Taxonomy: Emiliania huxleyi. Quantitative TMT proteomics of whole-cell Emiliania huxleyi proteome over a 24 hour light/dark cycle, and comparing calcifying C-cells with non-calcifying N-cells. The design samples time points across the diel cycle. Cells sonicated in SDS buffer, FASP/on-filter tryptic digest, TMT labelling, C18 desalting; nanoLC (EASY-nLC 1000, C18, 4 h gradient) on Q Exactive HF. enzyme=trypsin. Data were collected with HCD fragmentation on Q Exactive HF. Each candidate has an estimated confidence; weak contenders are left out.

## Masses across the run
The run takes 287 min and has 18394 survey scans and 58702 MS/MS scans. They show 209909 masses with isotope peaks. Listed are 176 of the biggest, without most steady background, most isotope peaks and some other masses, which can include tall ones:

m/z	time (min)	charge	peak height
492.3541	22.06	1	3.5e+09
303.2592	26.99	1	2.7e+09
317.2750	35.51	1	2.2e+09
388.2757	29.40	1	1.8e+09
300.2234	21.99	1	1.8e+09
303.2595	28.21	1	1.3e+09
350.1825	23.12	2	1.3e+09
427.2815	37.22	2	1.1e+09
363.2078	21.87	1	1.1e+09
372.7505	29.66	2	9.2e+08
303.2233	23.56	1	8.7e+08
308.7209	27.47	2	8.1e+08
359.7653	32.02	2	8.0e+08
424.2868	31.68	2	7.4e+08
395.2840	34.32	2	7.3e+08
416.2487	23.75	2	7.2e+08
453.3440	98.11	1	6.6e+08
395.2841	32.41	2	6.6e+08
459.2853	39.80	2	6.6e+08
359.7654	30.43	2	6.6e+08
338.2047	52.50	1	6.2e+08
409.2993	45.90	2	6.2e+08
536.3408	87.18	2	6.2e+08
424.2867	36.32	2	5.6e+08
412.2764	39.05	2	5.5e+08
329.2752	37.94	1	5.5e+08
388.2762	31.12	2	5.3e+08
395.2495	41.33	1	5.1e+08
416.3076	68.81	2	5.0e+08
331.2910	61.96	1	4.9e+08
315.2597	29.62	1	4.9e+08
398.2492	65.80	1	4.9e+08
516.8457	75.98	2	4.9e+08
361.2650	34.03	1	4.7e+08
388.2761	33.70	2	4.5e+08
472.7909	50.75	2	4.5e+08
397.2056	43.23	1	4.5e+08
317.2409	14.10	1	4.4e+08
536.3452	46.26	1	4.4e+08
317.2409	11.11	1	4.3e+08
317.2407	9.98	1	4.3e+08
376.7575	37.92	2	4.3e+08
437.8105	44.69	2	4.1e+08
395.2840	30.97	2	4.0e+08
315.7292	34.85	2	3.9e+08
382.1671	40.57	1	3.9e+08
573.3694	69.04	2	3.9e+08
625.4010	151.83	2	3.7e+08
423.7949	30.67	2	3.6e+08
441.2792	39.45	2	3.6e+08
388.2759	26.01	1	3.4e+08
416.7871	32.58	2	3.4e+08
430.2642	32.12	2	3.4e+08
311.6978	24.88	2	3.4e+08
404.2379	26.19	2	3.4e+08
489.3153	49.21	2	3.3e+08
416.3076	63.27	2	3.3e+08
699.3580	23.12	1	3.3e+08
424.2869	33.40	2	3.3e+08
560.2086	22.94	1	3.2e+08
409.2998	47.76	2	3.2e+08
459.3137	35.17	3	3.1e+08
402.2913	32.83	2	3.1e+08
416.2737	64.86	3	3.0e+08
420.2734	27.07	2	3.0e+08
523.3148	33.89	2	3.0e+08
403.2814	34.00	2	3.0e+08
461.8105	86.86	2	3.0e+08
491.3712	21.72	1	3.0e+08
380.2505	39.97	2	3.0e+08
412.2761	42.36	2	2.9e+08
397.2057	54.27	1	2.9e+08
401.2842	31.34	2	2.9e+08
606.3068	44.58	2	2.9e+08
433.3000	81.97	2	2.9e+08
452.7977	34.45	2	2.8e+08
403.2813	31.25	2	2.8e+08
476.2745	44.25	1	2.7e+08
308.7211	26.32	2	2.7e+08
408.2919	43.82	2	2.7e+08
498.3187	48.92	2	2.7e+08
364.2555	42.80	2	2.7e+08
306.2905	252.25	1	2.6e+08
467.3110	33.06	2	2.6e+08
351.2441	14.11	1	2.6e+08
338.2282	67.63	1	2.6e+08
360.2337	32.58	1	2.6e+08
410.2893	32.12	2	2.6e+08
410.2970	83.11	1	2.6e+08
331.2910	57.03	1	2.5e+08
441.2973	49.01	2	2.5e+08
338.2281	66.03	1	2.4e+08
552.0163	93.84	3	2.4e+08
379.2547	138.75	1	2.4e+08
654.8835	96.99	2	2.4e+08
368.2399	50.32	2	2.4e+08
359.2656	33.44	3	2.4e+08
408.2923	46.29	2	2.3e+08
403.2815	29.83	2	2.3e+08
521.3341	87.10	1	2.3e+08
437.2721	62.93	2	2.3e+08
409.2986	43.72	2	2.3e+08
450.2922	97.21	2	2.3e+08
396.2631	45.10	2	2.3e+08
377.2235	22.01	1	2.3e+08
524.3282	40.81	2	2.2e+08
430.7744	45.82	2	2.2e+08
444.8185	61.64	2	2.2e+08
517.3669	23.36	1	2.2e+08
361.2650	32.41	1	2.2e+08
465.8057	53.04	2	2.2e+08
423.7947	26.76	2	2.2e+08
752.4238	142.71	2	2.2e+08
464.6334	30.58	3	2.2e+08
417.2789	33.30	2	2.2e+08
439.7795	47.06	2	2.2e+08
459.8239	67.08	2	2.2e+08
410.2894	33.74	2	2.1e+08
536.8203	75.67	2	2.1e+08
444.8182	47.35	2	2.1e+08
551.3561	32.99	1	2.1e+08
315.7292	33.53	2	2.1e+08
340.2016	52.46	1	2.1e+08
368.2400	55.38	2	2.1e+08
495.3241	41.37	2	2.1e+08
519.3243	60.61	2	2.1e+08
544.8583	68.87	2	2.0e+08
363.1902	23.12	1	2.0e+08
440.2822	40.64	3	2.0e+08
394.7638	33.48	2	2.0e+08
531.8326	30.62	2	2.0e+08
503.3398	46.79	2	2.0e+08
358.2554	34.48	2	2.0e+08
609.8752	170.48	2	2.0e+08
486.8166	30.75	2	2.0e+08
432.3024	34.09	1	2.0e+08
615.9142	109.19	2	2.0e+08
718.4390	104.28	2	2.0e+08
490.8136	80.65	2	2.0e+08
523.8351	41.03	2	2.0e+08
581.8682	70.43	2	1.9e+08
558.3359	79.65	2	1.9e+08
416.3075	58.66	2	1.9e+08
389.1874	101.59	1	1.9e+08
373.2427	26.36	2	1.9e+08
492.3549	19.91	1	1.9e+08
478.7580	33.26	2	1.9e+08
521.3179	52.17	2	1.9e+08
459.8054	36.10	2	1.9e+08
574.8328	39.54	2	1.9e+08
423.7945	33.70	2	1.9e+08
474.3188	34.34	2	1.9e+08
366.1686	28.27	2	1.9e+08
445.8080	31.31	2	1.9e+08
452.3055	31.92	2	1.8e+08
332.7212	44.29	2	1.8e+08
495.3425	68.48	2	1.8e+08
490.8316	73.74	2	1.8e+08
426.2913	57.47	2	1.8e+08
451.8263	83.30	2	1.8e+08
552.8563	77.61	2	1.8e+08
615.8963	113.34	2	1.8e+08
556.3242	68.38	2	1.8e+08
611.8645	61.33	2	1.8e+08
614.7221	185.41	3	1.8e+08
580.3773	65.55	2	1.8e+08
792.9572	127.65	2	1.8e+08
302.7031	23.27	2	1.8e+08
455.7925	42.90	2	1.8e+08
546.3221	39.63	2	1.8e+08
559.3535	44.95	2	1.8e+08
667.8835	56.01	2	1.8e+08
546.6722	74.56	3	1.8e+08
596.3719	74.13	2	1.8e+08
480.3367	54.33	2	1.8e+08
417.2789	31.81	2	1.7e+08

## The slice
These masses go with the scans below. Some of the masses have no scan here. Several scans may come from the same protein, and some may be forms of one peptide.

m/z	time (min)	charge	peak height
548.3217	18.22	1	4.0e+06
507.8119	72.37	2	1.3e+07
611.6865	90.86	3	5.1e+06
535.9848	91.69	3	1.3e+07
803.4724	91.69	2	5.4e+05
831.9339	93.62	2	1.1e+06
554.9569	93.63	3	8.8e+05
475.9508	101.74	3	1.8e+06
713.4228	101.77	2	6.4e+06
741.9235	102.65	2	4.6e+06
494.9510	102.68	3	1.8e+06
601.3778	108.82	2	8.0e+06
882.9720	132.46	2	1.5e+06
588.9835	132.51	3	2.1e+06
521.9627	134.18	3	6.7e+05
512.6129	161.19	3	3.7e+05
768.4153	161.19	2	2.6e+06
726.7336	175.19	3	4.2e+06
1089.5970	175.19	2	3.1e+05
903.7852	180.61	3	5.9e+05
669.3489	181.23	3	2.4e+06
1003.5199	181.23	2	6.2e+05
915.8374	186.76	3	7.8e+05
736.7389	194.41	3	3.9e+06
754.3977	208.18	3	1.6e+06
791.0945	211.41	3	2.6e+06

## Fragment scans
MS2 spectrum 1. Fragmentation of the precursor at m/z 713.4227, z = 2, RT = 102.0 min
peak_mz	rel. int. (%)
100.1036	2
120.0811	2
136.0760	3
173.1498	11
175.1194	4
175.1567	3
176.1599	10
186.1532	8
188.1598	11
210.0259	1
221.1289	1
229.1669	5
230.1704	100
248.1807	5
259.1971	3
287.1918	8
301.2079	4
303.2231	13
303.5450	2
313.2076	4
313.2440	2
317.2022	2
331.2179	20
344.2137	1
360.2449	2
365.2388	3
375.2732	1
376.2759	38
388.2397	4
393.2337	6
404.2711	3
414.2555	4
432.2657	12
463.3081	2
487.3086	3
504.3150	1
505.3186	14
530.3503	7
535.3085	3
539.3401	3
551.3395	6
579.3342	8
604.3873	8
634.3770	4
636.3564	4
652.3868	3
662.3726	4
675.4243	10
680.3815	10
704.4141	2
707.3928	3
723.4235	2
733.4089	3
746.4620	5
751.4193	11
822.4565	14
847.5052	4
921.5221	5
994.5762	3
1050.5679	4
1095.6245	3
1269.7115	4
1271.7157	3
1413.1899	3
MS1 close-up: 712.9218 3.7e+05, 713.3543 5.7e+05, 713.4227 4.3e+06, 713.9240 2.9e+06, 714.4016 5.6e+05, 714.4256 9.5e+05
Top hit: (+229.16)-TTFTAAVEK(+229.16) [very high]
Labelled peaks: {"376.28": "y1 +K(+229.16)", "505.32": "y2 +E", "604.39": "y3 +V", "675.42": "y4 +A", "746.46": "y5 +A", "847.51": "y6 +T", "994.58": "y7 +F", "1095.62": "y8 +T", "331.22": "b1 +(+229.16)-T", "432.27": "b2 +T", "579.33": "b3 +F", "680.38": "b4 +T", "751.42": "b5 +A", "822.46": "b6 +A", "921.52": "b7 +V", "1050.57": "b8 +E", "487.31": "y2-H2O", "414.26": "b2-H2O", "662.37": "b4-H2O", "733.41": "b5-H2O", "303.22": "a1", "404.27": "a2", "551.34": "a3", "652.39": "a4", "723.42": "a5", "704.41": "prec-H2O^2", "120.08": "Imm-F", "230.17": "whole tag"}

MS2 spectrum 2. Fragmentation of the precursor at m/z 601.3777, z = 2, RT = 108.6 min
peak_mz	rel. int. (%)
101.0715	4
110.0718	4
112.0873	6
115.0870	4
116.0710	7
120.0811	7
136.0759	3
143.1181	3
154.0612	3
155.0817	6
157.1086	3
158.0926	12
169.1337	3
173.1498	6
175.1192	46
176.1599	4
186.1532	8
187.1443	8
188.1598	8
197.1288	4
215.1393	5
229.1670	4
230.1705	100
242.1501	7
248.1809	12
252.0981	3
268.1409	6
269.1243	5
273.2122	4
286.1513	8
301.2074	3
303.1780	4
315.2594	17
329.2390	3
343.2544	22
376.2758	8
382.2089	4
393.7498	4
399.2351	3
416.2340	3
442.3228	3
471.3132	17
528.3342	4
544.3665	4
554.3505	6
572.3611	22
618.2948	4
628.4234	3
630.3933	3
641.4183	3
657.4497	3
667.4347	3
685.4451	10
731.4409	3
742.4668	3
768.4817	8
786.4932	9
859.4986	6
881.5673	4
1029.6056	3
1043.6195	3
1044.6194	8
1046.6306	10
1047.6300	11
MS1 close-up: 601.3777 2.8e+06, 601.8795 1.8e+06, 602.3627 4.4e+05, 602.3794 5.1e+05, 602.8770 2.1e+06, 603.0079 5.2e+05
Top hit: (+229.16)-LQTLTLQR [very high]
Labelled peaks: {"175.12": "y1 +R", "303.18": "y2 +Q", "630.39": "y5 +LTL", "731.44": "y6 +T", "859.50": "y7 +Q", "343.25": "b1 +(+229.16)-L", "471.31": "b2 +Q", "572.36": "b3 +T", "685.45": "b4 +L", "786.49": "b5 +T", "157.11": "y1-H2O", "158.09": "y1-NH3", "286.15": "y2-NH3", "399.24": "y3-NH3", "554.35": "b3-H2O", "667.43": "b4-H2O", "768.48": "b5-H2O", "881.57": "b6-H2O", "315.26": "a1", "544.37": "a3", "657.45": "a4", "101.07": "Imm-Q", "112.09": "Imm-R-NH3", "230.17": "whole tag"}

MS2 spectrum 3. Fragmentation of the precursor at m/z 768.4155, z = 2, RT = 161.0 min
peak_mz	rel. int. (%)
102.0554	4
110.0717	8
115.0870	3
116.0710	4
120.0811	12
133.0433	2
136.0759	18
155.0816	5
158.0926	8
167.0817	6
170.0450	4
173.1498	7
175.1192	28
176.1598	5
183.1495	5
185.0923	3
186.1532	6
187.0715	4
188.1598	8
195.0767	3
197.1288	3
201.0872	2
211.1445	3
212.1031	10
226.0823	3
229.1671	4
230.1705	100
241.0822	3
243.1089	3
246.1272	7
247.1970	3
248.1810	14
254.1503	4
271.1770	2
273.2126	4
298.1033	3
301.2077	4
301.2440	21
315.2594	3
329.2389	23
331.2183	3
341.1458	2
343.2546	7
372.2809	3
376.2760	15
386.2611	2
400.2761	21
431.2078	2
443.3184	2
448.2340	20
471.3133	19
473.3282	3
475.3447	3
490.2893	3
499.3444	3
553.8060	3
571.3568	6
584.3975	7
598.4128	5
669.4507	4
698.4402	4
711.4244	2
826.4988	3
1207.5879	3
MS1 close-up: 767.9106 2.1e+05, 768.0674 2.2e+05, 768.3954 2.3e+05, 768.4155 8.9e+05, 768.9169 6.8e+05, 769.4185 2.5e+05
Top hit: (+229.16)-VAALNQFDC(+57.02)LR [very high]
Labelled peaks: {"175.12": "y1 +R", "448.23": "y3 +C(+57.02)L", "1207.59": "y10", "329.24": "b1 +(+229.16)-V", "400.28": "b2 +A", "471.31": "b3 +A", "584.40": "b4 +L", "698.44": "b5 +N", "826.50": "b6 +Q", "158.09": "y1-NH3", "271.18": "y2-NH3", "431.21": "y3-NH3", "301.24": "a1", "372.28": "a2", "443.32": "a3", "120.08": "Imm-F", "133.04": "Imm-C(cam)", "230.17": "whole tag"}

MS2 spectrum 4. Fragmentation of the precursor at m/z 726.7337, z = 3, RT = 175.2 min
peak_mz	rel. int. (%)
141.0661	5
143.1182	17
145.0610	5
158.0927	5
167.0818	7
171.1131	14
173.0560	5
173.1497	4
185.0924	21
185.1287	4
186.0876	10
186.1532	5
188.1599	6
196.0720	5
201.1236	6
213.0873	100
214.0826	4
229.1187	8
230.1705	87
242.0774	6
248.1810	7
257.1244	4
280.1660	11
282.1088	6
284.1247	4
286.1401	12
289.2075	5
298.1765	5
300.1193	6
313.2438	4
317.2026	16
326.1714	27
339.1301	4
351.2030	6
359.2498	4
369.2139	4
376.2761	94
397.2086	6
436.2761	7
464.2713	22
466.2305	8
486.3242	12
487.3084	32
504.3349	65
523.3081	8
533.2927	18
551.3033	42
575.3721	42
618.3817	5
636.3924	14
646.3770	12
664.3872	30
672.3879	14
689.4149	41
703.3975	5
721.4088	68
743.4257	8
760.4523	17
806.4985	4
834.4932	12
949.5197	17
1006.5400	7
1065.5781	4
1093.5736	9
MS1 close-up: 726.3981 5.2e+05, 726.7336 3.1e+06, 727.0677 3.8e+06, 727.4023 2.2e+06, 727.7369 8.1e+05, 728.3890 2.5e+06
Top hit: (+229.16)-SFSIGLDGSPDLANAQK(+229.16) [very high]
Labelled peaks: {"376.28": "y1 +K(+229.16)", "504.33": "y2 +Q", "575.37": "y3 +A", "689.41": "y4 +N", "760.45": "y5 +A", "317.20": "b1 +(+229.16)-S", "464.27": "b2 +F", "551.30": "b3 +S", "664.39": "b4 +I", "721.41": "b5 +G", "834.49": "b6 +L", "949.52": "b7 +D", "1006.54": "b8 +G", "1093.57": "b9 +S", "359.25": "y1-NH3", "486.32": "y2-H2O", "487.31": "y2-NH3", "672.39": "y4-NH3", "743.43": "y5-NH3", "533.29": "b3-H2O", "646.38": "b4-H2O", "703.40": "b5-H2O", "289.21": "a1", "436.28": "a2", "523.31": "a3", "636.39": "a4", "806.50": "a6", "1065.58": "a9", "143.12": "int. IG-CO", "145.06": "int. GS", "158.09": "int. AN-CO", "167.08": "int. SP-H2O", "171.11": "int. IG", "173.06": "int. DG", "185.09": "int. SP", "185.13": "int. LA", "186.09": "int. AN", "201.12": "int. SI", "213.09": "int. PD", "229.12": "int. LD", "257.12": "int. ANA", "282.11": "int. SPD-H2O", "286.14": "int. GLD", "300.12": "int. SPD", "326.17": "int. PDL", "397.21": "int. PDLA", "230.17": "whole tag"}

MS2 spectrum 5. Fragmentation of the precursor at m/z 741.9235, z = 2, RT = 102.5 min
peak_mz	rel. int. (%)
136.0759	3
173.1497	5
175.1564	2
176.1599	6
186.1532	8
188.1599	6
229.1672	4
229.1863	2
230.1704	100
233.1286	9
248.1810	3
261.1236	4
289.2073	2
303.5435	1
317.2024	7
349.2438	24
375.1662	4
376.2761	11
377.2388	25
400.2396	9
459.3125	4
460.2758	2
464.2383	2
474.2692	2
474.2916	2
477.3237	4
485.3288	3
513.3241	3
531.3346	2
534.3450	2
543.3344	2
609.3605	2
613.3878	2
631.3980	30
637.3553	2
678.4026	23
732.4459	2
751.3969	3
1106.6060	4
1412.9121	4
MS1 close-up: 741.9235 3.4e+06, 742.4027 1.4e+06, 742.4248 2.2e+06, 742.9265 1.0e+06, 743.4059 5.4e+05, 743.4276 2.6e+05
Top hit: (+229.16)-FPYNTPGTK(+229.16) [very high]
Labelled peaks: {"376.28": "y1 +K(+229.16)", "477.32": "y2 +T", "534.35": "y3 +G", "631.40": "y4 +P", "732.45": "y5 +T", "1106.61": "y8 +PYN", "377.24": "b1 +(+229.16)-F", "474.29": "b2 +P", "637.36": "b3 +Y", "751.40": "b4 +N", "459.31": "y2-H2O", "613.39": "y4-H2O", "349.24": "a1", "609.36": "a3", "375.17": "int. PYN", "136.08": "Imm-Y", "230.17": "whole tag"}

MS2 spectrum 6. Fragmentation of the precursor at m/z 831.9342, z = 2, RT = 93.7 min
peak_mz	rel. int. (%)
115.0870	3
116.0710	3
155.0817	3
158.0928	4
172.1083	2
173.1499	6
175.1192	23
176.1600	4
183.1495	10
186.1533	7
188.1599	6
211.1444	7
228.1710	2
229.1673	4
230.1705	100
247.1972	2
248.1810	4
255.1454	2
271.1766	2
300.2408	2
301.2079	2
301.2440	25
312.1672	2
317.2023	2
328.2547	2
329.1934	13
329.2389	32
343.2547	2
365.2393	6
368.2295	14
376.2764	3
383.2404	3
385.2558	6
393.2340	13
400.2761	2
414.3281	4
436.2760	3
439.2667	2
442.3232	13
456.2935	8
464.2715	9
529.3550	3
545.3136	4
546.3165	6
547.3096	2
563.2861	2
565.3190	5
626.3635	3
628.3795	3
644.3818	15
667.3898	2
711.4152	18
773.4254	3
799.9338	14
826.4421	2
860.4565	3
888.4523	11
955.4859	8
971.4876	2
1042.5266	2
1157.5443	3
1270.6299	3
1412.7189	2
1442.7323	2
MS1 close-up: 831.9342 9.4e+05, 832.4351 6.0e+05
Top hit: (+229.16)-VISDEDM(+15.99)ATAPIR [very high]
Labelled peaks: {"175.12": "y1 +R", "385.26": "y3 +PI", "456.29": "y4 +A", "628.38": "y6 +AT", "329.24": "b1 +(+229.16)-V", "442.32": "b2 +I", "529.36": "b3 +S", "644.38": "b4 +D", "773.43": "b5 +E", "888.45": "b6 +D", "158.09": "y1-NH3", "271.18": "y2-NH3", "368.23": "y3-NH3", "439.27": "y4-NH3", "711.42": "y7-CH4SO", "826.44": "y8-CH4SO", "955.49": "y9-CH4SO", "1157.54": "y11-CH4SO", "1270.63": "y12-CH4SO", "971.49": "b7-CH4SO", "1042.53": "b8-CH4SO", "301.24": "a1", "414.33": "a2", "860.46": "a6", "799.93": "prec-CH4SO^2", "230.17": "whole tag"}

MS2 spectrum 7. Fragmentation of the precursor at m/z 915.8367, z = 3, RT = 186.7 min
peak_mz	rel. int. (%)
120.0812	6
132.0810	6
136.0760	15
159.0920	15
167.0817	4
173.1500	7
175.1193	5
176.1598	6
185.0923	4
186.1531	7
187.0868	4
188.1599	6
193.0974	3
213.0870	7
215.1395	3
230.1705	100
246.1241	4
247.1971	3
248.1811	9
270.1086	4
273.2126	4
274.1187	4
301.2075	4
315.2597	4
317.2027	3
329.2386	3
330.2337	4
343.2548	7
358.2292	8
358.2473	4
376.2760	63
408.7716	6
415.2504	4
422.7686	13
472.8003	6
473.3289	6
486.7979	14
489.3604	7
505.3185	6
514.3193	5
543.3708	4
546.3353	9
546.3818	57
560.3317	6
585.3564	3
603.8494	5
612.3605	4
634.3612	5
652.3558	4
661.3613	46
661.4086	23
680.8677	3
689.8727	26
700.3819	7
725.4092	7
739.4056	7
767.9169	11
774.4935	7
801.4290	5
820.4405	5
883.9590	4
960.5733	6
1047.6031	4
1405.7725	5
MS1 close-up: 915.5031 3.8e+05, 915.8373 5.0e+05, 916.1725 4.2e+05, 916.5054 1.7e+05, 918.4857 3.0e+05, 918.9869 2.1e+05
Top hit: (+229.16)-QK(+229.16)EQFSDGVGYSWIDGLK(+229.16) isolated at M+1 [very high]
Labelled peaks: {"376.28": "y1 +K(+229.16)", "489.36": "y2 +L", "546.38": "y3 +G", "661.41": "y4 +D", "774.49": "y5 +I", "960.57": "y6 +W", "1047.60": "y7 +S", "358.23": "b1 +(+229.16)-Q", "358.25": "b2^2 +K(+229.16)", "422.77": "b3^2 +E", "486.80": "b4^2 +Q", "560.33": "b5^2 +F", "603.85": "b6^2 +S", "661.36": "b7^2 +D", "689.87": "b8^2 +G", "739.41": "b9^2 +V", "767.92": "b10^2 +G", "1405.77": "y11-H2O", "652.36": "b7-H2O^2", "680.87": "b8-H2O^2", "883.96": "b12-H2O^2", "330.23": "a1", "246.12": "int. SW-CO", "274.12": "int. SW", "120.08": "Imm-F", "136.08": "Imm-Y", "159.09": "Imm-W", "230.17": "whole tag"}

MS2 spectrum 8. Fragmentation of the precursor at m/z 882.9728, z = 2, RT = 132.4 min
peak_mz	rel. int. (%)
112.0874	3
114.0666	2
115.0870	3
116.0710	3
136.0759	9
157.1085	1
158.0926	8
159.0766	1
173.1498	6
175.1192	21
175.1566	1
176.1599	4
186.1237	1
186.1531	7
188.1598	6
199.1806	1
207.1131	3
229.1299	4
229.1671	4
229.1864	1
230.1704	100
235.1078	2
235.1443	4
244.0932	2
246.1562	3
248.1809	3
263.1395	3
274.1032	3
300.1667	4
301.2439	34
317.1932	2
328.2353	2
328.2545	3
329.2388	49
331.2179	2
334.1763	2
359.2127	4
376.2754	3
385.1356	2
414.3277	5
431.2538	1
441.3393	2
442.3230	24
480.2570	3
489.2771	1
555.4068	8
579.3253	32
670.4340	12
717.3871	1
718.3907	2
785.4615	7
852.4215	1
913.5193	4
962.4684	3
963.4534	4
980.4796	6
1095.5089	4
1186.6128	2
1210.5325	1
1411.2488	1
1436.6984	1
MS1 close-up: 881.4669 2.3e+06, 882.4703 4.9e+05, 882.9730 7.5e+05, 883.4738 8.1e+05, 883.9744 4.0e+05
Top hit: (+229.16)-VILDDQTGDVYAAR [very high]
Labelled peaks: {"175.12": "y1 +R", "246.16": "y2 +A", "317.19": "y3 +A", "480.26": "y4 +Y", "579.33": "y5 +V", "852.42": "y8 +TGD", "980.48": "y9 +Q", "1095.51": "y10 +D", "1210.53": "y11 +D", "1436.70": "y13 +IL", "329.24": "b1 +(+229.16)-V", "442.32": "b2 +I", "555.41": "b3 +L", "670.43": "b4 +D", "785.46": "b5 +D", "913.52": "b6 +Q", "1186.61": "b9 +TGD", "157.11": "y1-H2O", "158.09": "y1-NH3", "229.13": "y2-NH3", "300.17": "y3-NH3", "962.47": "y9-H2O", "963.45": "y9-NH3", "301.24": "a1", "414.33": "a2", "159.08": "int. TG", "207.11": "int. YA-CO", "235.11": "int. YA", "235.14": "int. VY-CO", "244.09": "int. DQ", "263.14": "int. VY", "274.10": "int. TGD", "334.18": "int. VYA", "112.09": "Imm-R-NH3", "136.08": "Imm-Y", "230.17": "whole tag"}

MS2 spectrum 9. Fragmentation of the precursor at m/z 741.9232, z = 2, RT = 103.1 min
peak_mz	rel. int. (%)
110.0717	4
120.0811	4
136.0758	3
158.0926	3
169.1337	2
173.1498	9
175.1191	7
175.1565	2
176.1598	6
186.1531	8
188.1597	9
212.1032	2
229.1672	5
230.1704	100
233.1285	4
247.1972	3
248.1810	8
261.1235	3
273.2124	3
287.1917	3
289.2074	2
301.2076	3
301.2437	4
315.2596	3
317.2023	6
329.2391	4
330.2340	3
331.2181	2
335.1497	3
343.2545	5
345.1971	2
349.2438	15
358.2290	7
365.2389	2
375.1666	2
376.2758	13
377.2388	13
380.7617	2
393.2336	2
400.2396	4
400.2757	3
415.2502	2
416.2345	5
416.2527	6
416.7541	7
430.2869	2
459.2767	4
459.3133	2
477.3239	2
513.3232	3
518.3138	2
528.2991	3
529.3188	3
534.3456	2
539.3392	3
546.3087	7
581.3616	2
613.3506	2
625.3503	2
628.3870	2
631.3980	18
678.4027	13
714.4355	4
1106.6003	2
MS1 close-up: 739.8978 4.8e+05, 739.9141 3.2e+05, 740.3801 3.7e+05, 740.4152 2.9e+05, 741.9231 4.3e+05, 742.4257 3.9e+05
Same precursor as scan 5. Recurring here: that scan's b1, y1, y2, y3, y4 and y8.
Top hit: (+229.16)-FPYNTPGTK(+229.16) [very high]
Labelled peaks: {"376.28": "y1 +K(+229.16)", "477.32": "y2 +T", "534.35": "y3 +G", "631.40": "y4 +P", "1106.60": "y8", "377.24": "b1 +(+229.16)-F", "459.31": "y2-H2O", "714.44": "y5-H2O", "349.24": "a1", "375.17": "int. PYN", "120.08": "Imm-F", "136.08": "Imm-Y", "230.17": "whole tag"}

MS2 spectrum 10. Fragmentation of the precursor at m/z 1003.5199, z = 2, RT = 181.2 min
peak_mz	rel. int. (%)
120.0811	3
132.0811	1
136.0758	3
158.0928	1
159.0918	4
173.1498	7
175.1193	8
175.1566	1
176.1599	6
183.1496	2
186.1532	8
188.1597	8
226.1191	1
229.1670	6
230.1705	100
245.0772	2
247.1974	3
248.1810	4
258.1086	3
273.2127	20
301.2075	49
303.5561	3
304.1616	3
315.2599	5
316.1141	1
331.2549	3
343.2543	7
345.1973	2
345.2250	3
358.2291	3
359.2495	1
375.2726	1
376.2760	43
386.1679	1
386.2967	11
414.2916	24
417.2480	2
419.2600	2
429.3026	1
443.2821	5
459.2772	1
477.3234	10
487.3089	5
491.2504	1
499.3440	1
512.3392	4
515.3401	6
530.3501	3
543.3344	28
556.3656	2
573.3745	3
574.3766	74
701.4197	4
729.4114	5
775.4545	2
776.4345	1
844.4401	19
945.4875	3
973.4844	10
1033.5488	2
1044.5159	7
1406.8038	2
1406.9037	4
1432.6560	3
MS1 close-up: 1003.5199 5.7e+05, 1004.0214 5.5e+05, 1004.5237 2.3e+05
Top hit: (+229.16)-AIEWDEAWSDPTK(+229.16) [very high]
Labelled peaks: {"376.28": "y1 +K(+229.16)", "477.32": "y2 +T", "574.38": "y3 +P", "776.43": "y5 +SD", "1033.55": "y7 +AW", "301.21": "b1 +(+229.16)-A", "414.29": "b2 +I", "543.33": "b3 +E", "729.41": "b4 +W", "844.44": "b5 +D", "973.48": "b6 +E", "1044.52": "b7 +A", "1432.66": "b10 +WSD", "359.25": "y1-NH3", "556.37": "y3-H2O", "945.49": "y6-NH3", "273.21": "a1", "386.30": "a2", "515.34": "a3", "701.42": "a4", "245.08": "int. DE", "316.11": "int. DEA", "159.09": "Imm-W", "230.17": "whole tag"}

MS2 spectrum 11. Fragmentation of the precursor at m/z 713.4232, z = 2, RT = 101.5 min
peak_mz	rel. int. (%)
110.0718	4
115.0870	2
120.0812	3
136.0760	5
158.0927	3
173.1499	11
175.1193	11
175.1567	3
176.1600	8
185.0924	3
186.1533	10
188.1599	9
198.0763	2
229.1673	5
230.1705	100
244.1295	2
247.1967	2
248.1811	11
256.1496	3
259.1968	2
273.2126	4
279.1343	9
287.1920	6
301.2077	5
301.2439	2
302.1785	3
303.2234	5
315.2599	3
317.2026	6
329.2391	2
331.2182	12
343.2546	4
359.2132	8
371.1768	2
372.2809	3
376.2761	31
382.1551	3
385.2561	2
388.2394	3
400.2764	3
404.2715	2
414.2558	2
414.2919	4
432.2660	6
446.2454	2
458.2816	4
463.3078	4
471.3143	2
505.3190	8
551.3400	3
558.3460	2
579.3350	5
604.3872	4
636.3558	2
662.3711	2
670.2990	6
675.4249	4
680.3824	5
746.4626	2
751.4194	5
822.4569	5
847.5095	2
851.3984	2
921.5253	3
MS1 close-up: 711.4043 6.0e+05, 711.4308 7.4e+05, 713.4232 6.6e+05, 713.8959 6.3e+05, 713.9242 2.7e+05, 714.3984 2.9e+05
The same precursor as scan 1. Shared peaks include scan 1's b6, b7, y1, y2, y3, y4, y5 and y6.
Top hit: (+229.16)-TTFTAAVEK(+229.16) [very high]
Labelled peaks: {"376.28": "y1 +K(+229.16)", "505.32": "y2 +E", "604.39": "y3 +V", "675.42": "y4 +A", "746.46": "y5 +A", "847.51": "y6 +T", "331.22": "b1 +(+229.16)-T", "432.27": "b2 +T", "579.34": "b3 +F", "680.38": "b4 +T", "751.42": "b5 +A", "822.46": "b6 +A", "921.53": "b7 +V", "414.26": "b2-H2O", "662.37": "b4-H2O", "303.22": "a1", "404.27": "a2", "551.34": "a3", "244.13": "int. TAA", "120.08": "Imm-F", "230.17": "whole tag"}

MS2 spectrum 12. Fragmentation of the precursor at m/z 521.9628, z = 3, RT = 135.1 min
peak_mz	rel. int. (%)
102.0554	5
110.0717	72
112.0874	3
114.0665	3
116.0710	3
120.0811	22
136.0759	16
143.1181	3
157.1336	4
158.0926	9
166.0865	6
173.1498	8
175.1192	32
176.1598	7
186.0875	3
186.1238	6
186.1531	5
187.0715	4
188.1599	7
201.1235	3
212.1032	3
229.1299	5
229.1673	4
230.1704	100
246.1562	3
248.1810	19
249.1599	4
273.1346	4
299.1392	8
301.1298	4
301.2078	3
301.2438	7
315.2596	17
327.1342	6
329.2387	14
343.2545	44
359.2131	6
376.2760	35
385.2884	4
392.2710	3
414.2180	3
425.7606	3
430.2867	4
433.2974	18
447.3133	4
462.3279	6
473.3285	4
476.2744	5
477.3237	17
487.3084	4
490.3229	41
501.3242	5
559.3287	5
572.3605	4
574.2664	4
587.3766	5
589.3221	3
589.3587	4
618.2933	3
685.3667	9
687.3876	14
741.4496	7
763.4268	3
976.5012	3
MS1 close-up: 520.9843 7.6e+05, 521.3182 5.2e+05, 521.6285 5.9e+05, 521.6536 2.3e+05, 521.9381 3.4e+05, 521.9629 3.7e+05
Top hit: (+229.16)-IFPPGHYYLAR isolated at M+1 [very high]
Labelled peaks: {"175.12": "y1 +R", "246.16": "y2 +A", "685.37": "y5 +YYL", "976.50": "y8 +PGH", "343.25": "b1 +(+229.16)-I", "490.32": "b2 +F", "587.38": "b3 +P", "741.45": "b5 +PG", "158.09": "y1-NH3", "229.13": "y2-NH3", "315.26": "a1", "462.33": "a2", "273.13": "int. HY-CO", "299.14": "int. YY-CO", "301.13": "int. HY", "327.13": "int. YY", "110.07": "Imm-H", "112.09": "Imm-R-NH3", "120.08": "Imm-F", "136.08": "Imm-Y", "230.17": "whole tag"}

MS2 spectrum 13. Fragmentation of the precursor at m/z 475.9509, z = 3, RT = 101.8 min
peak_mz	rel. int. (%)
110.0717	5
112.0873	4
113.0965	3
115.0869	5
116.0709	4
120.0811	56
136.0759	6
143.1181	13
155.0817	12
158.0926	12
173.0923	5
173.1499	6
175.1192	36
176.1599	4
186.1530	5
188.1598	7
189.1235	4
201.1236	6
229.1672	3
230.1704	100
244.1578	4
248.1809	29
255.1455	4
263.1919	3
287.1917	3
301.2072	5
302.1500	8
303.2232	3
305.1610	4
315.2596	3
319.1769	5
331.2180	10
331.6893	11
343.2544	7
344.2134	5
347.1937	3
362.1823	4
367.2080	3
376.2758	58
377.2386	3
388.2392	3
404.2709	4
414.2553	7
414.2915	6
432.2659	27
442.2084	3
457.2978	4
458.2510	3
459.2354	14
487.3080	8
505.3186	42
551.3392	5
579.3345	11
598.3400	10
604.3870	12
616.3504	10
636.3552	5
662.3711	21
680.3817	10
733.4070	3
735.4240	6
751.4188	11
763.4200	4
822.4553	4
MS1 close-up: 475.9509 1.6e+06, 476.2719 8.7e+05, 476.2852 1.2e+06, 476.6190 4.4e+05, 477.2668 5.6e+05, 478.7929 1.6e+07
The same neutral mass as scan 1, at another charge and at about the same time. The peaks in common include scan 1's b2, b3, b4, b5, b6, y1, y2 and y3.
Top hit: (+229.16)-TTFTAAVEK(+229.16) [very high]
Labelled peaks: {"376.28": "y1 +K(+229.16)", "505.32": "y2 +E", "604.39": "y3 +V", "331.22": "b1 +(+229.16)-T", "432.27": "b2 +T", "579.33": "b3 +F", "680.38": "b4 +T", "751.42": "b5 +A", "822.46": "b6 +A", "487.31": "y2-H2O", "244.16": "y2-H2O^2", "414.26": "b2-H2O", "662.37": "b4-H2O", "733.41": "b5-H2O", "303.22": "a1", "404.27": "a2", "551.34": "a3", "155.08": "int. TA-H2O", "173.09": "int. TA", "120.08": "Imm-F", "230.17": "whole tag"}

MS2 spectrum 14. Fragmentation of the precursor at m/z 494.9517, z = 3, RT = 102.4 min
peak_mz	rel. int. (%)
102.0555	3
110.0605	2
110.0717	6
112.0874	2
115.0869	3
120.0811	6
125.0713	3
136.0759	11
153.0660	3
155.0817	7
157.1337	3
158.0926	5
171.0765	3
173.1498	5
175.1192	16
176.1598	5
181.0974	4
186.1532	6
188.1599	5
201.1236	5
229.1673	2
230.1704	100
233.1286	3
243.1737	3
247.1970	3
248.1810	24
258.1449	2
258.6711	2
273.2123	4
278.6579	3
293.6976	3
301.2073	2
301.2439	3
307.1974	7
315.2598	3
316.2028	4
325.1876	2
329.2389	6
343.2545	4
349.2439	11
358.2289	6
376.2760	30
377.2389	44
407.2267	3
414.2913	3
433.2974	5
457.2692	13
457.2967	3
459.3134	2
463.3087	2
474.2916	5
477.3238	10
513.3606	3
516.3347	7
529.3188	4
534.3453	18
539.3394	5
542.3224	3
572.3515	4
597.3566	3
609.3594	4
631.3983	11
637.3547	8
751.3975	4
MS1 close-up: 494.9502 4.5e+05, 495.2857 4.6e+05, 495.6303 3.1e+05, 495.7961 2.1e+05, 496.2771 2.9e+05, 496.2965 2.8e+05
The same neutral mass as scan 5, at another charge and at about the same time. Recurring here: that scan's b1, b2, b3, b4, y1, y2, y3 and y4.
Top hit: (+229.16)-FPYNTPGTK(+229.16) [very high]
Labelled peaks: {"376.28": "y1 +K(+229.16)", "477.32": "y2 +T", "534.35": "y3 +G", "631.40": "y4 +P", "316.20": "y4^2", "377.24": "b1 +(+229.16)-F", "474.29": "b2 +P", "637.35": "b3 +Y", "751.40": "b4 +N", "459.31": "y2-H2O", "516.33": "y3-H2O", "258.67": "y3-H2O^2", "307.20": "y4-H2O^2", "349.24": "a1", "609.36": "a3", "120.08": "Imm-F", "136.08": "Imm-Y", "230.17": "whole tag"}

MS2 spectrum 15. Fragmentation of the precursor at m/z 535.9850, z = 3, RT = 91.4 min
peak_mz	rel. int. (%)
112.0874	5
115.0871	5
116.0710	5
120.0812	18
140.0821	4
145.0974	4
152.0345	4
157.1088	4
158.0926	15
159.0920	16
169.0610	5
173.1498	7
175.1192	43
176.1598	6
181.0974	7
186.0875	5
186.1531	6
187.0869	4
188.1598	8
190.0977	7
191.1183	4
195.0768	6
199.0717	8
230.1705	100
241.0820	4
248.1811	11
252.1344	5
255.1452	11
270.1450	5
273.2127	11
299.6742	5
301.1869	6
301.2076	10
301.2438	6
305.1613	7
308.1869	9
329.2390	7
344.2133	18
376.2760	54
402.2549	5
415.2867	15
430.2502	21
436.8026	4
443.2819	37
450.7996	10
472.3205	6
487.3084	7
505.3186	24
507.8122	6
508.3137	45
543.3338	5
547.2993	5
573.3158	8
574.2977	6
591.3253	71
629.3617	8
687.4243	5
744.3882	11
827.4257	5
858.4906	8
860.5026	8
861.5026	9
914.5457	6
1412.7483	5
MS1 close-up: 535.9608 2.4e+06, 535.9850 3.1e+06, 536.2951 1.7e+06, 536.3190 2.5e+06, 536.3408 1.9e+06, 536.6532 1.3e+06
Top hit: (+229.16)-AELK(+229.16)DPTAFR [high]
Labelled peaks: {"175.12": "y1 +R", "591.33": "y5", "301.21": "b1 +(+229.16)-A", "430.25": "b2 +E", "543.33": "b3 +L", "450.80": "b4^2 +K(+229.16)", "508.31": "b5^2 +D", "157.11": "y1-H2O", "158.09": "y1-NH3", "305.16": "y2-NH3", "573.32": "y5-H2O", "574.30": "y5-NH3", "273.21": "a1", "402.25": "a2", "252.13": "int. PTA-H2O", "270.15": "int. PTA", "112.09": "Imm-R-NH3", "120.08": "Imm-F", "230.17": "whole tag"}

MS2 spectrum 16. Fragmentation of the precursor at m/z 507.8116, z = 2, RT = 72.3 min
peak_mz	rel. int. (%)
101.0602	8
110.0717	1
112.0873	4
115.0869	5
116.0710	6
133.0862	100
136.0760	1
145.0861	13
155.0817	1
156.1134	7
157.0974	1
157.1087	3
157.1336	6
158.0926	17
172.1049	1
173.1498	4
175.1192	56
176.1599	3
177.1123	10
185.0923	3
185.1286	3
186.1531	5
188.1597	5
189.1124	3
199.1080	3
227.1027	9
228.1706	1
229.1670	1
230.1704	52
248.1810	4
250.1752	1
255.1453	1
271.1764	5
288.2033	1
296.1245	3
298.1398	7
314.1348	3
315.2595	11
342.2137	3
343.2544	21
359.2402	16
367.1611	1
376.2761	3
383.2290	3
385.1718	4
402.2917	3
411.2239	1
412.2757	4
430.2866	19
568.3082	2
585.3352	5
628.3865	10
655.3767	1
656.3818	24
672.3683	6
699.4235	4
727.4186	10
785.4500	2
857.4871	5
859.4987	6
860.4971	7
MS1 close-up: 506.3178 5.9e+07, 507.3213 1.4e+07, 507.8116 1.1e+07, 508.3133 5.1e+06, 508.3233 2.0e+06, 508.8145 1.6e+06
Top hit: (+229.16)-LSPEALR [moderate]
Labelled peaks: {"175.12": "y1 +R", "288.20": "y2 +L", "359.24": "y3 +A", "585.34": "y5 +PE", "672.37": "y6 +S", "343.25": "b1 +(+229.16)-L", "430.29": "b2 +S", "656.38": "b4 +PE", "727.42": "b5 +A", "157.11": "y1-H2O", "158.09": "y1-NH3", "271.18": "y2-NH3", "342.21": "y3-NH3", "568.31": "y5-NH3", "412.28": "b2-H2O", "315.26": "a1", "402.29": "a2", "628.39": "a4", "699.42": "a5", "296.12": "int. SPE-H2O", "298.14": "int. PEA", "314.13": "int. SPE", "385.17": "int. SPEA", "411.22": "int. PEAL", "112.09": "Imm-R-NH3", "230.17": "whole tag"}

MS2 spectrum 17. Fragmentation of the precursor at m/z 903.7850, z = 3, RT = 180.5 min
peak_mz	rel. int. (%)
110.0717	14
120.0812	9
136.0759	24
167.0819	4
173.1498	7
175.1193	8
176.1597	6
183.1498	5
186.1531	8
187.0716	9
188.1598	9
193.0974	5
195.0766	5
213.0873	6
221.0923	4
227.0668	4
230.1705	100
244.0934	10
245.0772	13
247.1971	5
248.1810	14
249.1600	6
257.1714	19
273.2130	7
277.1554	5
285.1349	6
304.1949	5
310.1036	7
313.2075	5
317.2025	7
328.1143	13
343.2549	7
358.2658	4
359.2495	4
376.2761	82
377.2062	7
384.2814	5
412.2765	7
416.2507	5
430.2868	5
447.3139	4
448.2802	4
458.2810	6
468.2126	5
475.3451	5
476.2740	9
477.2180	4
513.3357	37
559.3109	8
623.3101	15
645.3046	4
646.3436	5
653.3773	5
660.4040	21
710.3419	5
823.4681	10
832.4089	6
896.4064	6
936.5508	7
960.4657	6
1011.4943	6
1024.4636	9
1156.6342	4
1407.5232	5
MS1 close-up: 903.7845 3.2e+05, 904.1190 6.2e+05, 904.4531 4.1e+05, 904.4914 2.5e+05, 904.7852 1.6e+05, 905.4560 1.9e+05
Top hit: (+229.16)-M(+15.99)VM(+15.99)SGEGADETLAGYLYFHK(+229.16) [very high]
Labelled peaks: {"376.28": "y1 +K(+229.16)", "513.34": "y2 +H", "257.17": "y2^2", "660.40": "y3 +F", "823.47": "y4 +Y", "936.55": "y5 +L", "1156.63": "y7 +GY", "377.21": "b1 +(+229.16)-M(+15.99)", "476.27": "b2 +V", "623.31": "b3 +M(+15.99)", "710.34": "b4 +S", "896.41": "b6 +GE", "1024.46": "b8 +GA", "358.27": "y1-H2O", "359.25": "y1-NH3", "412.28": "b2-CH4SO", "559.31": "b3-CH4SO", "646.34": "b4-CH4SO", "832.41": "b6-CH4SO", "960.47": "b8-CH4SO", "448.28": "a2", "187.07": "int. GE", "193.10": "int. GY-CO", "221.09": "int. GY", "227.07": "int. DE-H2O", "244.09": "int. GEG", "245.08": "int. DE", "249.16": "int. YL-CO", "277.16": "int. YL", "285.13": "int. FH", "110.07": "Imm-H", "120.08": "Imm-F", "136.08": "Imm-Y", "230.17": "whole tag"}

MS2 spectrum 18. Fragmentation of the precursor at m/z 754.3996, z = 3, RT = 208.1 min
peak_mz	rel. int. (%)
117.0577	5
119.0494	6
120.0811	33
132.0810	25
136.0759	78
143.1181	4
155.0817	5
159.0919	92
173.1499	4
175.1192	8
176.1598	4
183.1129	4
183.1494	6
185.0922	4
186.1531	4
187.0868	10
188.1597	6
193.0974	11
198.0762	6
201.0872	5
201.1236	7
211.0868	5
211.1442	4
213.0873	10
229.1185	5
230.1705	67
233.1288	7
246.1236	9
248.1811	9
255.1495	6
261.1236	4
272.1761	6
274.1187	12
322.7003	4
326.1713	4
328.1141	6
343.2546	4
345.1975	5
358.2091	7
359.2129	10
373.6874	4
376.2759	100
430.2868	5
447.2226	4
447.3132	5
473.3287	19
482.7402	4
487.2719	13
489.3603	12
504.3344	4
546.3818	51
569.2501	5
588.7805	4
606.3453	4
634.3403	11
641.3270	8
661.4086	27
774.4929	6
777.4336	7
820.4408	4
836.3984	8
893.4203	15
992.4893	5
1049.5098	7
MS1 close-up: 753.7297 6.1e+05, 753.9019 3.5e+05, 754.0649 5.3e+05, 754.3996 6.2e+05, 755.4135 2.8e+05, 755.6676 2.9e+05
Top hit: (+229.16)-EQFSDGVGYSWIDGLK(+229.16) isolated at M+2 [very high]
Labelled peaks: {"376.28": "y1 +K(+229.16)", "489.36": "y2 +L", "546.38": "y3 +G", "661.41": "y4 +D", "774.49": "y5 +I", "359.21": "b1 +(+229.16)-E", "487.27": "b2 +Q", "634.34": "b3 +F", "836.40": "b5 +SD", "893.42": "b6 +G", "992.49": "b7 +V", "1049.51": "b8 +G", "606.35": "a3", "201.12": "int. ID-CO", "229.12": "int. ID", "246.12": "int. SW-CO", "274.12": "int. SW", "120.08": "Imm-F", "136.08": "Imm-Y", "159.09": "Imm-W", "230.17": "whole tag"}

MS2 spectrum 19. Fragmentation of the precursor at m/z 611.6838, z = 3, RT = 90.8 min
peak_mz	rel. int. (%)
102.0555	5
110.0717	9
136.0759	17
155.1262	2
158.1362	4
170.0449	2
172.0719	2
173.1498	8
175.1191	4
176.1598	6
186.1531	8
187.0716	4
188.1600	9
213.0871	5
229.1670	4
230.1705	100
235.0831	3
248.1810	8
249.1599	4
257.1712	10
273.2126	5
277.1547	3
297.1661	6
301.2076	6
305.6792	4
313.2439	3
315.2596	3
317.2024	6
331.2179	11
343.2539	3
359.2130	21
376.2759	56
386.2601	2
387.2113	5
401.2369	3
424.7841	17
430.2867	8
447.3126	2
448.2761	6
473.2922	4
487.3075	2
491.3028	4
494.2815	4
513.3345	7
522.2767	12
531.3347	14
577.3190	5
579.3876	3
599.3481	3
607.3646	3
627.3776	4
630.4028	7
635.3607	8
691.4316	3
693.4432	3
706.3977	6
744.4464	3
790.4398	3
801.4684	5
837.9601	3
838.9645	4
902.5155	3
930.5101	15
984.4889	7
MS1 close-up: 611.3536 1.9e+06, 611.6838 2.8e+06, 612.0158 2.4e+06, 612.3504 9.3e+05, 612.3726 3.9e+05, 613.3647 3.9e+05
Top hit: (+229.16)-SLTVNGEIYNHK(+229.16) [very high]
Labelled peaks: {"376.28": "y1 +K(+229.16)", "513.33": "y2 +H", "257.17": "y2^2", "627.38": "y3 +N", "790.44": "y4 +Y", "317.20": "b1 +(+229.16)-S", "430.29": "b2 +L", "531.33": "b3 +T", "630.40": "b4 +V", "744.45": "b5 +N", "801.47": "b6 +G", "930.51": "b7 +E", "305.68": "y3-NH3^2", "387.21": "y4-NH3^2", "902.52": "a7", "102.06": "Imm-E", "110.07": "Imm-H", "136.08": "Imm-Y", "230.17": "whole tag"}

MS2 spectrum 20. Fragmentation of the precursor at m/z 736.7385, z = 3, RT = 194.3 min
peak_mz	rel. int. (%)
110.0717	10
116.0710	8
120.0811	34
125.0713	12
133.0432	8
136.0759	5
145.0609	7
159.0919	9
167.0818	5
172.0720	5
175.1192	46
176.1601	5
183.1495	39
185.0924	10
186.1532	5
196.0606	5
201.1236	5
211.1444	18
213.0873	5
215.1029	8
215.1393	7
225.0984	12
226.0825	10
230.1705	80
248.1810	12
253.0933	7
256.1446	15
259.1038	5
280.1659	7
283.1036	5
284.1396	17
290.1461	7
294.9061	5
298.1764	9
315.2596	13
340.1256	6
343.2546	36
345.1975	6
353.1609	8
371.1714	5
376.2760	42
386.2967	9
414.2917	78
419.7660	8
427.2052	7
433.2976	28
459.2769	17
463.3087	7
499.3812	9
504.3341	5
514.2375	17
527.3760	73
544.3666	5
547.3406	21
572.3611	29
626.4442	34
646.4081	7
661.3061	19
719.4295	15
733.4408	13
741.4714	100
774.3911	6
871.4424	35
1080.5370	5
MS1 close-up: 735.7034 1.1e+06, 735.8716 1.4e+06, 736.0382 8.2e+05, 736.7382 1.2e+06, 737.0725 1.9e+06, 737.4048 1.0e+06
Top hit: (+229.16)-LAIVDPLSGNQPLFSHDR [very high]
Labelled peaks: {"175.12": "y1 +R", "290.15": "y2 +D", "427.21": "y3 +H", "514.24": "y4 +S", "661.31": "y5 +F", "774.39": "y6 +L", "871.44": "y7 +P", "343.25": "b1 +(+229.16)-L", "414.29": "b2 +A", "527.38": "b3 +I", "626.44": "b4 +V", "741.47": "b5 +D", "315.26": "a1", "386.30": "a2", "499.38": "a3", "145.06": "int. SG", "172.07": "int. GN", "183.15": "int. PL-CO", "185.09": "int. DP-CO", "201.12": "int. LS", "211.14": "int. PL", "213.09": "int. DP", "215.10": "int. VD", "225.10": "int. SH", "253.09": "int. HD", "259.10": "int. SGN", "280.17": "int. PLS-H2O", "298.18": "int. PLS", "340.13": "int. SHD", "110.07": "Imm-H", "120.08": "Imm-F", "230.17": "whole tag"}

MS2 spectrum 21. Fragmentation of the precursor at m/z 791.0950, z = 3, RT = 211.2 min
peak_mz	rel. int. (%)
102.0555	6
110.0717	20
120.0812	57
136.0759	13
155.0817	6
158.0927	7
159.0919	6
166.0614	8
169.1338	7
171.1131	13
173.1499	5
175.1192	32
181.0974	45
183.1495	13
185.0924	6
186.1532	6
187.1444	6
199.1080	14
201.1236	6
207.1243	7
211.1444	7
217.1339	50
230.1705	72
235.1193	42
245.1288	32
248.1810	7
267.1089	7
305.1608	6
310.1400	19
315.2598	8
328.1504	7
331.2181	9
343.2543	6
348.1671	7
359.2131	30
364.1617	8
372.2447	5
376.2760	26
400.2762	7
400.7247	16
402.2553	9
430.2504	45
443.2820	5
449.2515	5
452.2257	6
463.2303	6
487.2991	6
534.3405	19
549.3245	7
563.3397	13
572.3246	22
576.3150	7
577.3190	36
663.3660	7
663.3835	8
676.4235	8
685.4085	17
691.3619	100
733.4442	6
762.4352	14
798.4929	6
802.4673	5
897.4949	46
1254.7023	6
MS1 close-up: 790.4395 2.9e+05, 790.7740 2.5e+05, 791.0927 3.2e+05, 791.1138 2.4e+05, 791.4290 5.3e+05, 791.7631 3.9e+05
Top hit: (+229.16)-EAFNVPTEPFLPHEVLFR [very high]
Labelled peaks: {"175.12": "y1 +R", "534.34": "y4 +VLF", "663.38": "y5 +E", "400.72": "y6^2 +H", "897.49": "y7 +P", "449.25": "y7^2", "1254.70": "y10 +PFL", "359.21": "b1 +(+229.16)-E", "430.25": "b2 +A", "577.32": "b3 +F", "691.36": "b4 +N", "158.09": "y1-NH3", "305.16": "y2-NH3", "331.22": "a1", "402.26": "a2", "549.32": "a3", "663.37": "a4", "171.11": "int. PT-CO", "181.10": "int. PT-H2O", "183.15": "int. LP-CO", "199.11": "int. PT", "207.12": "int. PH-CO", "211.14": "int. LP", "217.13": "int. PF-CO", "235.12": "int. PH", "245.13": "int. PF", "267.11": "int. HE", "310.14": "int. PTE-H2O", "328.15": "int. PTE", "364.16": "int. PHE", "463.23": "int. PHEV", "576.32": "int. PHEVL", "102.06": "Imm-E", "110.07": "Imm-H", "120.08": "Imm-F", "230.17": "whole tag"}

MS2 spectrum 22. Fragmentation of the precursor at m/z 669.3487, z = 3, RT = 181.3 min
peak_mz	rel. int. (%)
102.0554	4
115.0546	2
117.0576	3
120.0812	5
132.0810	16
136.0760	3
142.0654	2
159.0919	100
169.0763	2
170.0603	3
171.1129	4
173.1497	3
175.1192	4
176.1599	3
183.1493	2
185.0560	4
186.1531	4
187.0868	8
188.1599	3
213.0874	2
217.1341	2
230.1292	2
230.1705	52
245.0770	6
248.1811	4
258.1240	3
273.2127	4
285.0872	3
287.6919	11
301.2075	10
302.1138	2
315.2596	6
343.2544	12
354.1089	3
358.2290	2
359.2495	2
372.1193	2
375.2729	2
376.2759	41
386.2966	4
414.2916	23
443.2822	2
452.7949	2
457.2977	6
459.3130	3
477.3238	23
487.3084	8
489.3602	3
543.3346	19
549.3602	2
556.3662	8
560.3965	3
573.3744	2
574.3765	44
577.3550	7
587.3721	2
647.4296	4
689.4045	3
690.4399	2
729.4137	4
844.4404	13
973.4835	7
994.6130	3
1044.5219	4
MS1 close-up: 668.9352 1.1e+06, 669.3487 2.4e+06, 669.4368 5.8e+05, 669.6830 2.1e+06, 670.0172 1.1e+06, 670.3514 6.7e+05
Same neutral mass as scan 10, at another charge and at about the same time. Shared peaks include scan 10's b3, b4, b5, b6, b7, y1, y2 and y3.
Top hit: (+229.16)-AIEWDEAWSDPTK(+229.16) [very high]
Labelled peaks: {"376.28": "y1 +K(+229.16)", "477.32": "y2 +T", "574.38": "y3 +P", "287.69": "y3^2", "689.40": "y4 +D", "301.21": "b1 +(+229.16)-A", "414.29": "b2 +I", "543.33": "b3 +E", "729.41": "b4 +W", "844.44": "b5 +D", "973.48": "b6 +E", "1044.52": "b7 +A", "359.25": "y1-NH3", "459.31": "y2-H2O", "556.37": "y3-H2O", "273.21": "a1", "386.30": "a2", "213.09": "int. DP", "230.13": "int. AW-CO", "245.08": "int. DE", "258.12": "int. AW", "302.11": "int. WD", "102.06": "Imm-E", "159.09": "Imm-W", "230.17": "whole tag"}

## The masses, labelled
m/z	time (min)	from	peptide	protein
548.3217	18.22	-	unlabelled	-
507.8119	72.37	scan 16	(+229.16)-LSPEALR (uncertain)	asparagine synthase (glutamine-hydrolyzing) (R1E035), if the peptide is right
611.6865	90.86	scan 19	(+229.16)-SLTVNGEIYNHK(+229.16)	asparagine synthase (glutamine-hydrolyzing) (R1E035)
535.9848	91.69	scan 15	(+229.16)-AELK(+229.16)DPTAFR	asparagine synthase (glutamine-hydrolyzing) (R1E035)
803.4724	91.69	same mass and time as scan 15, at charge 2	(+229.16)-AELK(+229.16)DPTAFR	asparagine synthase (glutamine-hydrolyzing) (R1E035)
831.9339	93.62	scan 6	(+229.16)-VISDEDM(+15.99)ATAPIR	asparagine synthase (glutamine-hydrolyzing) (R1E035)
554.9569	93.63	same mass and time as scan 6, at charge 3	(+229.16)-VISDEDM(+15.99)ATAPIR	asparagine synthase (glutamine-hydrolyzing) (R1E035)
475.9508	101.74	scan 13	(+229.16)-TTFTAAVEK(+229.16)	asparagine synthase (glutamine-hydrolyzing) (R1E035)
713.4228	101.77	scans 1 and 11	(+229.16)-TTFTAAVEK(+229.16)	asparagine synthase (glutamine-hydrolyzing) (R1E035)
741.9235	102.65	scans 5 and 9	(+229.16)-FPYNTPGTK(+229.16)	asparagine synthase (glutamine-hydrolyzing) (R1E035)
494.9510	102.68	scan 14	(+229.16)-FPYNTPGTK(+229.16)	asparagine synthase (glutamine-hydrolyzing) (R1E035)
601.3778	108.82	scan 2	(+229.16)-LQTLTLQR	asparagine synthase (glutamine-hydrolyzing) (R1E035)
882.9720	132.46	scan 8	(+229.16)-VILDDQTGDVYAAR	asparagine synthase (glutamine-hydrolyzing) (R1E035)
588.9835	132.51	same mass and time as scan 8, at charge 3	(+229.16)-VILDDQTGDVYAAR	asparagine synthase (glutamine-hydrolyzing) (R1E035)
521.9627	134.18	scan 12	(+229.16)-IFPPGHYYLAR isolated at M+1	asparagine synthase (glutamine-hydrolyzing) (R1E035)
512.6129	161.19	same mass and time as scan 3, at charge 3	(+229.16)-VAALNQFDC(+57.02)LR	asparagine synthase (glutamine-hydrolyzing) (R1E035)
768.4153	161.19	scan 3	(+229.16)-VAALNQFDC(+57.02)LR	asparagine synthase (glutamine-hydrolyzing) (R1E035)
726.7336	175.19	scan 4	(+229.16)-SFSIGLDGSPDLANAQK(+229.16)	asparagine synthase (glutamine-hydrolyzing) (R1E035)
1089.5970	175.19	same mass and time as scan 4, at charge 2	(+229.16)-SFSIGLDGSPDLANAQK(+229.16)	asparagine synthase (glutamine-hydrolyzing) (R1E035)
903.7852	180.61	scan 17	(+229.16)-M(+15.99)VM(+15.99)SGEGADETLAGYLYFHK(+229.16)	asparagine synthase (glutamine-hydrolyzing) (R1E035)
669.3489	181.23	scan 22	(+229.16)-AIEWDEAWSDPTK(+229.16)	asparagine synthase (glutamine-hydrolyzing) (R1E035)
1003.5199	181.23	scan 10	(+229.16)-AIEWDEAWSDPTK(+229.16)	asparagine synthase (glutamine-hydrolyzing) (R1E035)
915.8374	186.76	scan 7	(+229.16)-QK(+229.16)EQFSDGVGYSWIDGLK(+229.16) isolated at M+1	asparagine synthase (glutamine-hydrolyzing) (R1E035)
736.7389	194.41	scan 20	(+229.16)-LAIVDPLSGNQPLFSHDR	asparagine synthase (glutamine-hydrolyzing) (R1E035)
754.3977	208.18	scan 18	(+229.16)-EQFSDGVGYSWIDGLK(+229.16) isolated at M+2	asparagine synthase (glutamine-hydrolyzing) (R1E035)
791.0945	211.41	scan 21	(+229.16)-EAFNVPTEPFLPHEVLFR	asparagine synthase (glutamine-hydrolyzing) (R1E035)

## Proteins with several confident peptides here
- Scans 1, 2, 3, 4, 5, 6, 7, 8, 9, 10, 11, 12, 13, 14, 15, 17, 18, 19, 20, 21 and 22: 16 peptides of asparagine synthase (glutamine-hydrolyzing) (EMIHUDRAFT_66467, R1E035). These scans cover residues 19-26, 57-74, 77-88, 92-101, 131-144, 181-191, 224-232, 274-290, 348-367, 382-392, 443-478, 484-505 and 544-556 of its 572 residues. Scan 16 may belong here too.